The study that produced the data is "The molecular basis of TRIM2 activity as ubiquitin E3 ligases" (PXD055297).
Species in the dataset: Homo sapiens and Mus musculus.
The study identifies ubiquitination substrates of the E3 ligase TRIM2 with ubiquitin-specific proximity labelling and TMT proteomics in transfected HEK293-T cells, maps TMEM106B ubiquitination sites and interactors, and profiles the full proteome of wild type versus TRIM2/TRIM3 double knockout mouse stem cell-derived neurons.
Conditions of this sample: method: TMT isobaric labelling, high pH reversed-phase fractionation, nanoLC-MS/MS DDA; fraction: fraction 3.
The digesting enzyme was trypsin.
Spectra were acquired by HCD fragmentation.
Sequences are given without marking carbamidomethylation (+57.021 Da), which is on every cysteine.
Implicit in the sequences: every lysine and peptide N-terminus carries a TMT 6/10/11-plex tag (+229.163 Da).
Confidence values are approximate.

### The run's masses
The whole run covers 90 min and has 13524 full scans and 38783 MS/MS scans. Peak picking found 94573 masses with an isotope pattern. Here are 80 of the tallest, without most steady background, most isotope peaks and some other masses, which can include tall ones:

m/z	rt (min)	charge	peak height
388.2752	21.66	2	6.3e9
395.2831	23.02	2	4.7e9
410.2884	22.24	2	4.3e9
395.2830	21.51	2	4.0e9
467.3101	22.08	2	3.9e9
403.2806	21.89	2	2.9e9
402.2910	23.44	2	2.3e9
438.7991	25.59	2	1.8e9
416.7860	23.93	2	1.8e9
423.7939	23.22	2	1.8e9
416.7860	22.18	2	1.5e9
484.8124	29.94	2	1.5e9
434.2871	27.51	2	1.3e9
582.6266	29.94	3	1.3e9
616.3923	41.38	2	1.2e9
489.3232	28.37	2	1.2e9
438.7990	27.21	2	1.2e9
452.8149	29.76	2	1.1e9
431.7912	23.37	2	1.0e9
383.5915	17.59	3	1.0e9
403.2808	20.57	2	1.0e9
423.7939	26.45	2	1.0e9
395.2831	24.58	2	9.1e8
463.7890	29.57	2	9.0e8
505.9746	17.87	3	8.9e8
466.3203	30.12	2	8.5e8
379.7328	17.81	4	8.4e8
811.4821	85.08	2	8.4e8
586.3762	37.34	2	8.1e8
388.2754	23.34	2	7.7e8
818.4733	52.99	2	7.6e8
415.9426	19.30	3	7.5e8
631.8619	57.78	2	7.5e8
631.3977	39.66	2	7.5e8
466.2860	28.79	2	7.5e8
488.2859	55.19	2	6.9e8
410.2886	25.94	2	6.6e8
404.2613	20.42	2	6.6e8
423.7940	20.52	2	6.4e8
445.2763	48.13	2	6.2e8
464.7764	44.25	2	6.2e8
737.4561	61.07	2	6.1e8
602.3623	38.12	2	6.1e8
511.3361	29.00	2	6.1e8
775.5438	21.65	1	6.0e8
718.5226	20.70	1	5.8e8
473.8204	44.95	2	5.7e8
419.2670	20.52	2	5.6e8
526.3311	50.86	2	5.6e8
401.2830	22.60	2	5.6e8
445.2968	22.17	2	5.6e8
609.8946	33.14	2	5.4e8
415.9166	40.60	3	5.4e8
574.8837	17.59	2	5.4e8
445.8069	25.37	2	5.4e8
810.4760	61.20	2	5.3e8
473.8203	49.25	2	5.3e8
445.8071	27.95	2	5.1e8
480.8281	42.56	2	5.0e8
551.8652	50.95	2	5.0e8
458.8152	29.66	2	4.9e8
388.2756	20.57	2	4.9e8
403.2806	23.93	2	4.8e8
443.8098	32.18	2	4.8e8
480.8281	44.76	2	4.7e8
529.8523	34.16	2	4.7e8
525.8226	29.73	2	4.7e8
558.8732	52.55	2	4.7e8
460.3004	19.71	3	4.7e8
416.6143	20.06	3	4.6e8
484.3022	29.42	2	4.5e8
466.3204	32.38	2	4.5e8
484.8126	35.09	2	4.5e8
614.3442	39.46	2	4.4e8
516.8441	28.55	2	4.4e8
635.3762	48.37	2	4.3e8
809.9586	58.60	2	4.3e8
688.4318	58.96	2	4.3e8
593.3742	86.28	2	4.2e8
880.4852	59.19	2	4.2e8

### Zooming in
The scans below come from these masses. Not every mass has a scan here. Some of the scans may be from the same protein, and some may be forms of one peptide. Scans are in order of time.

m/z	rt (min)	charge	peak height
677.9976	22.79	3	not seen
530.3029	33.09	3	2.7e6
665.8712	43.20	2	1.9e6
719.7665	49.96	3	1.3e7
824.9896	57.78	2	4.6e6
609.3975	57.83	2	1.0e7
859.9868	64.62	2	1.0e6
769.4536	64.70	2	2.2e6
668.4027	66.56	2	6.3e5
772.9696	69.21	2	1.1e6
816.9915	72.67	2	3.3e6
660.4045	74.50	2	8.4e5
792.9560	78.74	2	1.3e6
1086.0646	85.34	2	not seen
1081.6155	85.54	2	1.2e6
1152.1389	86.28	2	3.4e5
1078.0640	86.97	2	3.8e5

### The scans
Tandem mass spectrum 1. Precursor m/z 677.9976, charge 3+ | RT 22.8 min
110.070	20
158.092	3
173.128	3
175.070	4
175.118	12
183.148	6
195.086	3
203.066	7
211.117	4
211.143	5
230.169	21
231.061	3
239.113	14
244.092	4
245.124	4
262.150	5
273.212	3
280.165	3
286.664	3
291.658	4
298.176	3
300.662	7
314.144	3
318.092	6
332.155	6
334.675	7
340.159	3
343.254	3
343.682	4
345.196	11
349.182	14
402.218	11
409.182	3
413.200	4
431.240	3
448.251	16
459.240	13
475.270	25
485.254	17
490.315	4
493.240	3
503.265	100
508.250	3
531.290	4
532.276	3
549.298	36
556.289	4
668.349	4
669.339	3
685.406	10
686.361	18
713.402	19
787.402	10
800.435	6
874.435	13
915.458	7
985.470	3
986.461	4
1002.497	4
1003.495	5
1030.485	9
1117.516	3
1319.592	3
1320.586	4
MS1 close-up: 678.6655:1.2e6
Interpretation: DGTPLSDDQSTHTVSSR [very strong, 99%]
Ions assigned: b3 = 503.265; y5 = 549.298; a3 = 475.270; intact tag = 230.169; Imm-H = 110.070; b5 = 713.402; y6 = 686.361; b3-H2O = 485.254; y4 = 448.251; internal TH = 239.113; y3 = 349.182; y8 = 874.435; y1 = 175.118; b2 = 402.218; b1 = 345.196; y7 = 787.402; a5 = 685.406; b8 = 1030.485; y6-H2O²⁺ = 334.675; internal SD = 203.066; b7 = 915.458; internal PL-CO = 183.148; internal SDD = 318.092; b6 = 800.435; y3-NH3 = 332.155; y2 = 262.150; y9 isotope = 1003.495; internal PL = 211.143; y6²⁺ = 343.682; y12 isotope = 1320.586; y5-H2O = 531.290; internal DQ = 244.092; internal PLSD = 413.200; y2-NH3 = 245.124; internal TH-CO = 211.117; y9 = 1002.497; y6-H2O = 668.349; internal SS = 175.070; y6-NH3 = 669.339; y12 = 1319.592; y1-NH3 = 158.092; internal PLS-H2O = 280.165; y9-NH3 = 985.470; y9-NH3²⁺ = 493.240; internal DD = 231.061; internal PLS = 298.176; y5-NH3 = 532.276; y10 = 1117.516; internal THT = 340.159

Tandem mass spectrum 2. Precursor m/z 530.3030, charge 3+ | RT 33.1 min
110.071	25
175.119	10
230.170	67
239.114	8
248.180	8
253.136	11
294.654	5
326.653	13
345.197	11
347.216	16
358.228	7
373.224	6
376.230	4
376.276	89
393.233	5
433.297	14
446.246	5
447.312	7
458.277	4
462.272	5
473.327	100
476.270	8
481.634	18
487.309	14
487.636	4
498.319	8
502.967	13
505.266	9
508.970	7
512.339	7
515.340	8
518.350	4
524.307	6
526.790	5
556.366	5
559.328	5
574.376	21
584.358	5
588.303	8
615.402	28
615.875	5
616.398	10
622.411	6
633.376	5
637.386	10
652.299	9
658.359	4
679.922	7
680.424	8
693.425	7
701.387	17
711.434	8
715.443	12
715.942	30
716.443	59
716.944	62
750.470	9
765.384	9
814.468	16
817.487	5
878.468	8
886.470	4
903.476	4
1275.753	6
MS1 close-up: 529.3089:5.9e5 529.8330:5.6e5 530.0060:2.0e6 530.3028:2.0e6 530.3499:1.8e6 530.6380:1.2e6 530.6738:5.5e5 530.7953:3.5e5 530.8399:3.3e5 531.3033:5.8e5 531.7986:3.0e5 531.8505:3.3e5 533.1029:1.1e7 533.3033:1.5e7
Interpretation: QM[Oxidation]M[Oxidation]LIHTPK [very strong, 99%]
Ions assigned: y2 = 473.327; y1 = 376.276; intact tag = 230.170; Imm-H = 110.071; y3 = 574.376; b4-CH4SO = 701.387; b5-CH4SO = 814.468; y4-H2O²⁺ = 347.216; b4 = 765.384; b3 = 652.299; b2 = 505.266; b3-CH4SO = 588.303; b5 = 878.468; y4 = 711.434; y4-H2O = 693.425; b1 = 358.228; p-CH4SO³⁺ = 508.970; y3-H2O = 556.366

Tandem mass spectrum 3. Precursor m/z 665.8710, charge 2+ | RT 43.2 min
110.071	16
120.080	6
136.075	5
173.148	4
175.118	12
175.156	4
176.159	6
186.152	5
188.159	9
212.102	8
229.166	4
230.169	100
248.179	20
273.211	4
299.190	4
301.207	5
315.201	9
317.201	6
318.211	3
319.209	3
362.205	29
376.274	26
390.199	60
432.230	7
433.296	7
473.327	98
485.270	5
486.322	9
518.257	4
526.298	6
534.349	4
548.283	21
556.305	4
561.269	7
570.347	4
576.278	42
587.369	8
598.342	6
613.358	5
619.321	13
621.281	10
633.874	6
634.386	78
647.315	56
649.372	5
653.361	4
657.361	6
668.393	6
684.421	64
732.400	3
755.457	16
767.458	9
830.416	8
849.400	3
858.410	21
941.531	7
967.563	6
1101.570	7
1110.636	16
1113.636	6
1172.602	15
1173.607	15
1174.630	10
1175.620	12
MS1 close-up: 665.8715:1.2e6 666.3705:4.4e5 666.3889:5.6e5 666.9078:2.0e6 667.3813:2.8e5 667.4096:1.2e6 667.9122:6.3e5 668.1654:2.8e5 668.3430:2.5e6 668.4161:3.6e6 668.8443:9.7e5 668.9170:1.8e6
Interpretation: CWAPNPK [very strong, 99%]
Ions assigned: intact tag = 230.169; y2 = 473.327; y4 = 684.421; b1 = 390.199; b3 = 647.315; b2 = 576.278; a1 = 362.205; y1 = 376.274; b5 = 858.410; a2 = 548.283; y5 = 755.457; a3 = 619.321; y3 = 587.369; a5 = 830.416; internal PN = 212.102; y6 = 941.531; p-NH3²⁺ = 657.361; y3-NH3 = 570.347

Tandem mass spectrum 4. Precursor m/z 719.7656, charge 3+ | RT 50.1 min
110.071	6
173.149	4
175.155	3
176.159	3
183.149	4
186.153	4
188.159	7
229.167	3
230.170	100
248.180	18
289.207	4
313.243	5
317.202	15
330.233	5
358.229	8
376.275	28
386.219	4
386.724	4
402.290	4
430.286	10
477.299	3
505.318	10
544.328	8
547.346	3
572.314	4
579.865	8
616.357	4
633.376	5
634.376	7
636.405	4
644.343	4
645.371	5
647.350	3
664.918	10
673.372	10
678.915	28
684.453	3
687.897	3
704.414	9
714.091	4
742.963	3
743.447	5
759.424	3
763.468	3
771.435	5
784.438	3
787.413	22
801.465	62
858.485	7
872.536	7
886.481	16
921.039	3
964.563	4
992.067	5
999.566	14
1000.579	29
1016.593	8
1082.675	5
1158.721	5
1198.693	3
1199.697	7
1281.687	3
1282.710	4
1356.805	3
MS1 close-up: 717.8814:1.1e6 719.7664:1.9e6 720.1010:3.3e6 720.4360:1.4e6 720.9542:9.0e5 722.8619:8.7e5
Interpretation: SLNENVLKPAQEK [very strong, 99%]
Ions assigned: intact tag = 230.170; y5 = 801.465; y1 = 376.275; b8²⁺ = 678.915; b5 = 787.413; b6 = 886.481; b1 = 317.202; b7 = 999.566; b4 = 673.372; b2 = 430.286; y2 = 505.318; y4 = 704.414; y6²⁺ = 579.865; b3 = 544.328; a6 = 858.485; y3 = 633.376; y6 = 1158.721; y7²⁺ = 636.405; a1 = 289.207; a2 = 402.290; p-NH3³⁺ = 714.091; a5 = 759.424; y5-NH3 = 784.438; y9²⁺ = 742.963; y12²⁺ = 921.039

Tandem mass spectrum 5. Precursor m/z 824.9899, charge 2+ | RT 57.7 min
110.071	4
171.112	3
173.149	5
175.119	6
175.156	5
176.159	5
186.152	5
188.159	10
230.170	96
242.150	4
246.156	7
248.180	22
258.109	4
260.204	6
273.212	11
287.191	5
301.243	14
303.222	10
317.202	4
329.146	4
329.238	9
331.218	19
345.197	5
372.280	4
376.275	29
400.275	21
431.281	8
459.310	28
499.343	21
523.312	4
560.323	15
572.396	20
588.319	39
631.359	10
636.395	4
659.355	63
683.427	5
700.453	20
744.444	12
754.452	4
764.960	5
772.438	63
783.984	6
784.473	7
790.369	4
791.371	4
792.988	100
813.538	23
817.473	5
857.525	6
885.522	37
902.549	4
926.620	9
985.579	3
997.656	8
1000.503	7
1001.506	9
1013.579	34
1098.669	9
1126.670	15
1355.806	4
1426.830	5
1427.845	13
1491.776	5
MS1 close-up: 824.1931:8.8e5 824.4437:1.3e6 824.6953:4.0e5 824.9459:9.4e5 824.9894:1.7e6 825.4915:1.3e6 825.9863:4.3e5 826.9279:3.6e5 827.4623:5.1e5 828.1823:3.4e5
Interpretation: TQEAIIQIM[Oxidation]K [very strong, 99%]
Ions assigned: p-CH4SO²⁺ = 792.988; intact tag = 230.170; b5 = 772.438; b4 = 659.355; b3 = 588.319; b6 = 885.522; b7 = 1013.579; y1 = 376.275; y2-CH4SO = 459.310; y5-CH4SO = 813.538; y4-CH4SO = 700.453; y3-CH4SO = 572.396; b1 = 331.218; b8 = 1126.670; a3 = 560.323; a5 = 744.444; a4 = 631.359; a1 = 303.222; a8 = 1098.669; y6-CH4SO = 926.620; y7-CH4SO = 997.656; a2 = 431.281; a6 = 857.525; y2 = 523.312; internal QEA = 329.146; y3 = 636.395

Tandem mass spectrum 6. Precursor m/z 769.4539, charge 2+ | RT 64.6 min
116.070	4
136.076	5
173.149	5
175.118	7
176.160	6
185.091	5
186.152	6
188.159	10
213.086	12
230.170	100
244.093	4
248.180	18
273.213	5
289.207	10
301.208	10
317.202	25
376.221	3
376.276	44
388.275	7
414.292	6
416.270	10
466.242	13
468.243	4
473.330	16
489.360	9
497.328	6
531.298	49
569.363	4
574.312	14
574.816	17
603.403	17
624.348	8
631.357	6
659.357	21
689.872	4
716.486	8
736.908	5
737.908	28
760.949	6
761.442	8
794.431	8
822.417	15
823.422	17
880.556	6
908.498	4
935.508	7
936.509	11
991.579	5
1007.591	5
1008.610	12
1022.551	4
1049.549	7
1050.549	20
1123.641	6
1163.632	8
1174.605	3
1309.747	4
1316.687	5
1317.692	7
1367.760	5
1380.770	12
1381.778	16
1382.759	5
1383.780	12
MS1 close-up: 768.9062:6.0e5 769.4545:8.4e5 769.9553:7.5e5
Interpretation: SVDQYLNIK [very strong, 99%]
Ions assigned: intact tag = 230.170; b3 = 531.298; y1 = 376.276; b1 = 317.202; b4 = 659.357; y3 = 603.403; b5 = 822.417; b2 = 416.270; a1 = 289.207; y2 = 489.360; y4 = 716.486; a2 = 388.275; b6 = 935.508; b7 = 1049.549; a4 = 631.357; Imm-Y = 136.076

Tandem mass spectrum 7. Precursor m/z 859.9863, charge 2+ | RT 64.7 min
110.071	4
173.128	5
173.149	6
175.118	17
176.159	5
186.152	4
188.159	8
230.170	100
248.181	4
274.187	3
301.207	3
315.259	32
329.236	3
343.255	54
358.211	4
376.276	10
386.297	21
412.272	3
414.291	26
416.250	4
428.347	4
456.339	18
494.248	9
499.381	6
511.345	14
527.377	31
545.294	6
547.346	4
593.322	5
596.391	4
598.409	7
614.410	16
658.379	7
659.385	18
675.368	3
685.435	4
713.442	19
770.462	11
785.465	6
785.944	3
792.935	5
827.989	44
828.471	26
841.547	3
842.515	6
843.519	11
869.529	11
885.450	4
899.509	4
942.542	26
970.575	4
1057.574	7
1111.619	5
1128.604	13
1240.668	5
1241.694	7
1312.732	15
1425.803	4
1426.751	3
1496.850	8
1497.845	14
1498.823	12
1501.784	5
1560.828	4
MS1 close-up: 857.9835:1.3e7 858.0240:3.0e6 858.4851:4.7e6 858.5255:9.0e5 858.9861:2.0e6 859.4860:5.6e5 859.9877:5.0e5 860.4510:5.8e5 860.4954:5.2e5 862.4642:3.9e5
Interpretation: LALADGVTM[Oxidation]QVTVR [very strong, 99%]
Ions assigned: intact tag = 230.170; b1 = 343.255; p-CH4SO²⁺ = 827.989; a1 = 315.259; b3 = 527.377; b2 = 414.291; y9-CH4SO = 942.542; a2 = 386.297; b5 = 713.442; y1 = 175.118; y11-CH4SO = 1128.604; b6 = 770.462; b7 = 869.529; b4 = 598.409; a3 = 499.381; b8 = 970.575; y3-NH3 = 358.211; y2 = 274.187

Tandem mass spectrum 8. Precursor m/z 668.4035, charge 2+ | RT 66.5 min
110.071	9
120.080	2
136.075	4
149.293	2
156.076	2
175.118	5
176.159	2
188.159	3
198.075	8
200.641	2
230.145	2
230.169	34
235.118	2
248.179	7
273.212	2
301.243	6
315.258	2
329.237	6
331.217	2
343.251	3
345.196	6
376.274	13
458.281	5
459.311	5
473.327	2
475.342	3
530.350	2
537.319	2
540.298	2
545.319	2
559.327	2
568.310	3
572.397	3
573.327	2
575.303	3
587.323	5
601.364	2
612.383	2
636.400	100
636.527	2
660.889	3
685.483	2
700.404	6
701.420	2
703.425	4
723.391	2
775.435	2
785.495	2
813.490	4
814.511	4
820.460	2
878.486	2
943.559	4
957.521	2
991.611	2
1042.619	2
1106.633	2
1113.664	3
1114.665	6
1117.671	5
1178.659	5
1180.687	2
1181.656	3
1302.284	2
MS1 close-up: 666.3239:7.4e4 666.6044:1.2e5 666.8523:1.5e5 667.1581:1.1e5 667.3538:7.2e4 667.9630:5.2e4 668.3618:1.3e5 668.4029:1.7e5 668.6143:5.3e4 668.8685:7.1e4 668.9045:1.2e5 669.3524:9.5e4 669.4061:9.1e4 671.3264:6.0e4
Interpretation: VEELLM[Oxidation]K [strong, 90%]
Ions assigned: y3 = 636.400; intact tag = 230.169; y1 = 376.274; b4 = 700.404; b1 = 329.237; a1 = 301.243; b3 = 587.323; b2 = 458.281; y2-CH4SO = 459.311; y6-CH4SO = 943.559; b5 = 813.490; y3-CH4SO = 572.397; y4-CH4SO = 685.483; a3 = 559.327; a5 = 785.495

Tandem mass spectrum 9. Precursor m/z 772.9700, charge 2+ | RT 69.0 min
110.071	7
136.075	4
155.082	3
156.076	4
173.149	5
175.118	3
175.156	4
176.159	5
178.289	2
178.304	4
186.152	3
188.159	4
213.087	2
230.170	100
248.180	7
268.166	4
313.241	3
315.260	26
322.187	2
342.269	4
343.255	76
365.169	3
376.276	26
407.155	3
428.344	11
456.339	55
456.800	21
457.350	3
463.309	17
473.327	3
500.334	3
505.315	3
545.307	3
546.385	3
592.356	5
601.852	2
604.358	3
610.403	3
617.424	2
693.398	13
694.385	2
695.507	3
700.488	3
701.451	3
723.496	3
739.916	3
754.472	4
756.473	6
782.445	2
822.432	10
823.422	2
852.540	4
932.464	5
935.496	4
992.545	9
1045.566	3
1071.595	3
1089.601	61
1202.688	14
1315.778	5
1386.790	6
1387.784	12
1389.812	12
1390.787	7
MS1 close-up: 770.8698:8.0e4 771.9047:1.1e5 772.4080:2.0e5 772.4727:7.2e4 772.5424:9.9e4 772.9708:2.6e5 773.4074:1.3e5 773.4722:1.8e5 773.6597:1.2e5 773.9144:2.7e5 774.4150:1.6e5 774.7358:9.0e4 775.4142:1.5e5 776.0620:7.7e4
Interpretation: LLPGLETESK [very strong, 99%]
Ions assigned: intact tag = 230.170; b1 = 343.255; y8 = 1089.601; b2 = 456.339; y1 = 376.276; a1 = 315.260; y2 = 463.309; y9 = 1202.688; y4 = 693.398; a2 = 428.344; y7 = 992.545; y3 = 592.356; b6 = 852.540; internal LPG = 268.166; y8-H2O = 1071.595; y8²⁺ = 545.307; internal PG = 155.082; b5 = 723.496; a5 = 695.507; y9²⁺ = 601.852

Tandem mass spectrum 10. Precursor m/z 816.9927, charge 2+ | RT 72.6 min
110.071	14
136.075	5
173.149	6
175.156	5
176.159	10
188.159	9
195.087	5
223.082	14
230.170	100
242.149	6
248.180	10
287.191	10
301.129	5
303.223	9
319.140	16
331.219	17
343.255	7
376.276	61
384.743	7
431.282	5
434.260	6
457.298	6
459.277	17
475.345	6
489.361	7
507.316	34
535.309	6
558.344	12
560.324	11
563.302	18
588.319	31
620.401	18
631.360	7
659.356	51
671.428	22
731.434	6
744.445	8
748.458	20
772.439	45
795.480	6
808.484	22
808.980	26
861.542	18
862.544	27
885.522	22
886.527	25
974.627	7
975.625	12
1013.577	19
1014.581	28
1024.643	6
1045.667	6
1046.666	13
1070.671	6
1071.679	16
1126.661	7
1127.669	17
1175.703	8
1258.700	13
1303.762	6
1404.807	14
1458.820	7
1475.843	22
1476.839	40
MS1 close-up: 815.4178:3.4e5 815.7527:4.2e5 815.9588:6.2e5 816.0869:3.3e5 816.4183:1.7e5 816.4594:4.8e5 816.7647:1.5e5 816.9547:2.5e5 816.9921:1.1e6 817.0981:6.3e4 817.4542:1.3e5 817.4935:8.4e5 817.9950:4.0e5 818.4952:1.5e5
Compared with scan 5, this peptide measures about 15.99 Da lighter. Shared peaks include scan 5's b1, b3, b4, b5, b6, b7, b8 and y1. Shifted by that mass: that scan's y2 to 507.316, y3 to 620.401.
Interpretation: TQEAIIQIMK [very strong, 99%]
Ions assigned: intact tag = 230.170; y1 = 376.276; b4 = 659.356; b5 = 772.439; y2 = 507.316; b3 = 588.319; p-NH3²⁺ isotope = 808.980; p-NH3²⁺ = 808.484; b6 = 885.522; y4 = 748.458; b7 = 1013.577; y5 = 861.542; y3 = 620.401; b1 = 331.219; b2 = 459.277; a3 = 560.324; a1 = 303.223; a5 = 744.445; b8 = 1126.661; y6 = 974.627; a4 = 631.360; internal IQ = 242.149; y4-NH3 = 731.434; y7 = 1045.667

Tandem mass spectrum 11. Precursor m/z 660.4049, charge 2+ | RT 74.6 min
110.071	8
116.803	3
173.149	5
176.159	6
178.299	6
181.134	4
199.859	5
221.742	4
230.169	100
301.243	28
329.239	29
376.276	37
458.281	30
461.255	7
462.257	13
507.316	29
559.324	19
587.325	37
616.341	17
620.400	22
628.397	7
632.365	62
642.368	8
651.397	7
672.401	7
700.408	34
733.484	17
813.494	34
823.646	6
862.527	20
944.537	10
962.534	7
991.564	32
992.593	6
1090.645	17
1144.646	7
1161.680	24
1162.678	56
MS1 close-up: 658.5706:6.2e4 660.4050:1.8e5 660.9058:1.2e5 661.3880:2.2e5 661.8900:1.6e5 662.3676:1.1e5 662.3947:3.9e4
Relative to scan 8, this peptide measures about 16.00 Da lighter. Recurring here: scan 8's b1, b2, b3, b4, b5 and y1. Moved by the same mass: that scan's y3 to 620.400.
Interpretation: VEELLMK [very strong, 99%]
Ions assigned: intact tag = 230.169; b3 = 587.325; y1 = 376.276; b5 = 813.494; b4 = 700.408; y6 = 991.564; b2 = 458.281; y2 = 507.316; b1 = 329.239; a1 = 301.243; y3 = 620.400; y5 = 862.527; a3 = 559.324; y4 = 733.484; b6 = 944.537; p-H2O²⁺ = 651.397

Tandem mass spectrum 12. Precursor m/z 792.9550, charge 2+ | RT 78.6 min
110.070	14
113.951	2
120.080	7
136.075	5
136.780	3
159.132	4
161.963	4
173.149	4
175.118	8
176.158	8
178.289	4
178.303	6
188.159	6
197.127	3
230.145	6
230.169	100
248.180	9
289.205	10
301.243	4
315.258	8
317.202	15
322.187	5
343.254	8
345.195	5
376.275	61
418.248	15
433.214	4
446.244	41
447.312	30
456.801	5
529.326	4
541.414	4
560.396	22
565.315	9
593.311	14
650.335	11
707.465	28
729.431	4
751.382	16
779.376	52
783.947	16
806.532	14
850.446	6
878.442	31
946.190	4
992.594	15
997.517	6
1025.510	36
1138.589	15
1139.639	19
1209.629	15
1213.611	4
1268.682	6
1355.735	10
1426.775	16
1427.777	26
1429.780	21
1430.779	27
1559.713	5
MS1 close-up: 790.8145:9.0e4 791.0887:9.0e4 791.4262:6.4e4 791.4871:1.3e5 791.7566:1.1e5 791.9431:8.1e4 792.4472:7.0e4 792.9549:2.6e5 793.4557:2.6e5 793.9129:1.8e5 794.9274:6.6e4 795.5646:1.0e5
Interpretation: SEFGEVFLAK [very strong, 99%]
Ions assigned: intact tag = 230.169; y1 = 376.275; b5 = 779.376; b2 = 446.244; b7 = 1025.510; b6 = 878.442; y2 = 447.312; y4 = 707.465; y3 = 560.396; a5 = 751.382; p-H2O²⁺ = 783.947; b8 = 1138.589; y7 = 992.594; a2 = 418.248; b9 = 1209.629; b1 = 317.202; y5 = 806.532; b3 = 593.311; b4 = 650.335; a1 = 289.205; a3 = 565.315; Imm-F = 120.080; a6 = 850.446; a7 = 997.517

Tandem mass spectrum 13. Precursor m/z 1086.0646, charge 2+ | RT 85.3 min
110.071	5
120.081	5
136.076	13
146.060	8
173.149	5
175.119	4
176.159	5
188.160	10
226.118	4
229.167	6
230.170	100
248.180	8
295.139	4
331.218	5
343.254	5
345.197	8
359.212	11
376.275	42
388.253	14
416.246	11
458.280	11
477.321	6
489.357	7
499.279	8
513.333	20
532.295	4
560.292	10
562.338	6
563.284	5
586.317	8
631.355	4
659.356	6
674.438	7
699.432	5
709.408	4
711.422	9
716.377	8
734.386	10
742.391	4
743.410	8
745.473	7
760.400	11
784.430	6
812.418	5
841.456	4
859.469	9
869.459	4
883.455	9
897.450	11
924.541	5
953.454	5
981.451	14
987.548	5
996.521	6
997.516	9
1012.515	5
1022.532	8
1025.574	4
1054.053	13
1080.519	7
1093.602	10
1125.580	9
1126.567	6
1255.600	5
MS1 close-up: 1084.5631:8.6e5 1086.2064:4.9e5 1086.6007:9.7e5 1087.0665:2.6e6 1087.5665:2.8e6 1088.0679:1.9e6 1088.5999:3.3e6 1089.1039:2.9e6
Interpretation: WM[Oxidation]SPEAVLEGDFSTK [strong, 90%]
Ions assigned: intact tag = 230.170; y1 = 376.275; a1 = 388.253; p-CH4SO²⁺ = 1054.053; b1 = 416.246; y4 = 711.422; b3-CH4SO = 586.317; y2 = 477.321; b2 = 563.284; y7 = 1012.515; Imm-F = 120.081

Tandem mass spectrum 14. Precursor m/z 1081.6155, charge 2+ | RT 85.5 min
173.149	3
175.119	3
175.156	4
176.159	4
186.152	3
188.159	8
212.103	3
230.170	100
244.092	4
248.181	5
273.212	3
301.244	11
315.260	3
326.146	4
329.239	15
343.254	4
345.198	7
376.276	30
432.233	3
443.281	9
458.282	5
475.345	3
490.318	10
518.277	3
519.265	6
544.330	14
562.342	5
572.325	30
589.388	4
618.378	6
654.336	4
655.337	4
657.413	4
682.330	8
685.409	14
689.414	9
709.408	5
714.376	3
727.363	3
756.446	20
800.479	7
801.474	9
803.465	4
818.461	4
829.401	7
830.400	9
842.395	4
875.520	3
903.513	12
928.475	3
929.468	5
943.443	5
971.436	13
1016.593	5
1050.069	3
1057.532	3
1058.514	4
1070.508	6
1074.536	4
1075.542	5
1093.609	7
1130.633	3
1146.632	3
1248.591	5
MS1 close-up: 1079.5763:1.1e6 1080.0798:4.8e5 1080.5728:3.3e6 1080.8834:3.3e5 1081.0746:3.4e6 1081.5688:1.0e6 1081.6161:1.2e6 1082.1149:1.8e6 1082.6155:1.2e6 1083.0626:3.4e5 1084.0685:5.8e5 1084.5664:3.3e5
Interpretation: VNEIAFINTLEAQNK [very strong, 99%]
Ions assigned: intact tag = 230.170; b3 = 572.325; y1 = 376.276; b5 = 756.446; b1 = 329.239; a3 = 544.330; b4 = 685.409; b6 = 903.513; a1 = 301.244; y2 = 490.318; b2 = 443.281; y4 = 689.414; y3 = 618.378; b7 = 1016.593; a4 = 657.413; y5 = 818.461; b8 = 1130.633; a6 = 875.520; y8 = 1146.632

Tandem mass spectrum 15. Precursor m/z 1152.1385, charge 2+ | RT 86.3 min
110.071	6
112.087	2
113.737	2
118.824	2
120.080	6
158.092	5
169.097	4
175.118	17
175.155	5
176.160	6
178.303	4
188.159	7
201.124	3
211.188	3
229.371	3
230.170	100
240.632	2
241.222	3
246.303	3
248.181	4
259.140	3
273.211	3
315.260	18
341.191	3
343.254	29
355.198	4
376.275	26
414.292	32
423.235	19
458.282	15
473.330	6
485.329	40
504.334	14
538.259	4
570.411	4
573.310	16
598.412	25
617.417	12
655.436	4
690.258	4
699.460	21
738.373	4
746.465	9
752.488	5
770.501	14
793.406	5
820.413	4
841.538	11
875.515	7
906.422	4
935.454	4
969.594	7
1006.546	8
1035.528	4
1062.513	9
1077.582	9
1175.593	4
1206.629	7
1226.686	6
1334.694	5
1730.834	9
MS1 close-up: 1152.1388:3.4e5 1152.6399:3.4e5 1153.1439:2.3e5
Interpretation: LAALTAAQQEAMEELQK [very strong, 99%]
Ions assigned: intact tag = 230.170; b3 = 485.329; b2 = 414.292; b1 = 343.254; y1 = 376.275; b4 = 598.412; b5 = 699.460; a1 = 315.260; b6 = 770.501; y2 = 504.334; y3 = 617.417; b7 = 841.538; y4 = 746.465; y7 = 1077.582; y6 = 1006.546; y5 = 875.515; b8 = 969.594; y8 = 1206.629; b10 = 1226.686; b6-H2O = 752.488; y9 = 1334.694

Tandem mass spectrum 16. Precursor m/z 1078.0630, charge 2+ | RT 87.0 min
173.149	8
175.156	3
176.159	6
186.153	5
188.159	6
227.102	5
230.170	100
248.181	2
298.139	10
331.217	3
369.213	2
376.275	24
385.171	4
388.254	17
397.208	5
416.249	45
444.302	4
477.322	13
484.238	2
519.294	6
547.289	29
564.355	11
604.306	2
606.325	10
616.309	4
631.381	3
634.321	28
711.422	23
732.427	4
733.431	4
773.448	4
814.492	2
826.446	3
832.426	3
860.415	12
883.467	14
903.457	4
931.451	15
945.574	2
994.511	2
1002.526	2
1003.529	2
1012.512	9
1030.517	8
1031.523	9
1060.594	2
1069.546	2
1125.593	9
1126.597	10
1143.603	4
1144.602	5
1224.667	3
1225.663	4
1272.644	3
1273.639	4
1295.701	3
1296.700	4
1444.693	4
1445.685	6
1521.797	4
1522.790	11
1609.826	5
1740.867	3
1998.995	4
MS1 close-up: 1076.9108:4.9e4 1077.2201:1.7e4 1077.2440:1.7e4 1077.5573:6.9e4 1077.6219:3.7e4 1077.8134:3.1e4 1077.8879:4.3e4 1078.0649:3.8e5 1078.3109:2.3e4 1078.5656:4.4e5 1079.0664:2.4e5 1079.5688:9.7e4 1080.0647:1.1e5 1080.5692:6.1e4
Compared with scan 13, this peptide measures about 16.00 Da lighter. Recurring here: that scan's b1, y1, y2, y4 and y7. Shifted by that mass: that scan's b2 to 547.289.
Interpretation: WMSPEAVLEGDFSTK [very strong, 99%]
Ions assigned: intact tag = 230.170; b1 = 416.249; b2 = 547.289; b3 = 634.321; y1 = 376.275; y4 = 711.422; a1 = 388.254; b6 = 931.451; y6 = 883.467; y2 = 477.322; b5 = 860.415; y3 = 564.355; a3 = 606.325; y8 isotope = 1126.597; internal PEA = 298.139; y7 = 1012.512; b7 isotope = 1031.523; y8 = 1125.593; b7 = 1030.517; a2 = 519.294; b11 isotope = 1445.685; internal PEAV = 397.208; b8 isotope = 1144.602; internal PE = 227.102; b8 = 1143.603; y12 = 1521.797; a6 = 903.457; b9 isotope = 1273.639; b3-H2O = 616.309; y9 isotope = 1225.663; y10 isotope = 1296.700; internal SPEA = 385.171; b11 = 1444.693; y9 = 1224.667; y5 = 826.446; a5 = 832.426; b9 = 1272.644; y10 = 1295.701; p-NH3²⁺ = 1069.546; a7 = 1002.526; a7 isotope = 1003.529; y7-H2O = 994.511

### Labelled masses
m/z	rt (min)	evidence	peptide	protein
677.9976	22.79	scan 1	DGTPLSDDQSTHTVSSR	Ptk7
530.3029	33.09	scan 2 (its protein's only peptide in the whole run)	QM[Oxidation]M[Oxidation]LIHTPK	Mtatp6 (rests on one peptide)
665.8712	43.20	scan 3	CWAPNPK	Ptk7
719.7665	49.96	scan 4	SLNENVLKPAQEK	Arfgap1
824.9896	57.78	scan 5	TQEAIIQIM[Oxidation]K	Cul5
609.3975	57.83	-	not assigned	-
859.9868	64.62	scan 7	LALADGVTM[Oxidation]QVTVR	Copg2
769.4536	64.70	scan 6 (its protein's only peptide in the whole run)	SVDQYLNIK	Lsm2 (rests on one peptide)
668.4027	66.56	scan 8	VEELLM[Oxidation]K	SCAPER
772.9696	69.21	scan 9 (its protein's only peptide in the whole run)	LLPGLETESK	Dnaaf5 (rests on one peptide)
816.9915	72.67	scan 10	TQEAIIQIMK	Cul5
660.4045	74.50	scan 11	VEELLMK	SCAPER
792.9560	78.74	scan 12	SEFGEVFLAK	Ptk7
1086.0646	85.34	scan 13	WM[Oxidation]SPEAVLEGDFSTK	Ptk7
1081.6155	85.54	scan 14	VNEIAFINTLEAQNK	SCAPER
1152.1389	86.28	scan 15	LAALTAAQQEAMEELQK	SCAPER
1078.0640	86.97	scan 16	WMSPEAVLEGDFSTK	Ptk7

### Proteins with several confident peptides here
- Scans 1, 3, 12, 13 and 16: 4 peptides of Inactive tyrosine-protein kinase 7 (Ptk7, Q8BKG3). These scans cover residues 157-173, 797-806, 964-978 and 1035-1041 of its 1062 residues.
- Scans 8, 11, 14 and 15: 3 peptides of S phase cyclin A-associated protein in the endoplasmic reticulum (SCAPER, Q9BY12, Homo sapiens). These scans cover residues 623-637, 688-694 and 728-744 of its 1400 residues.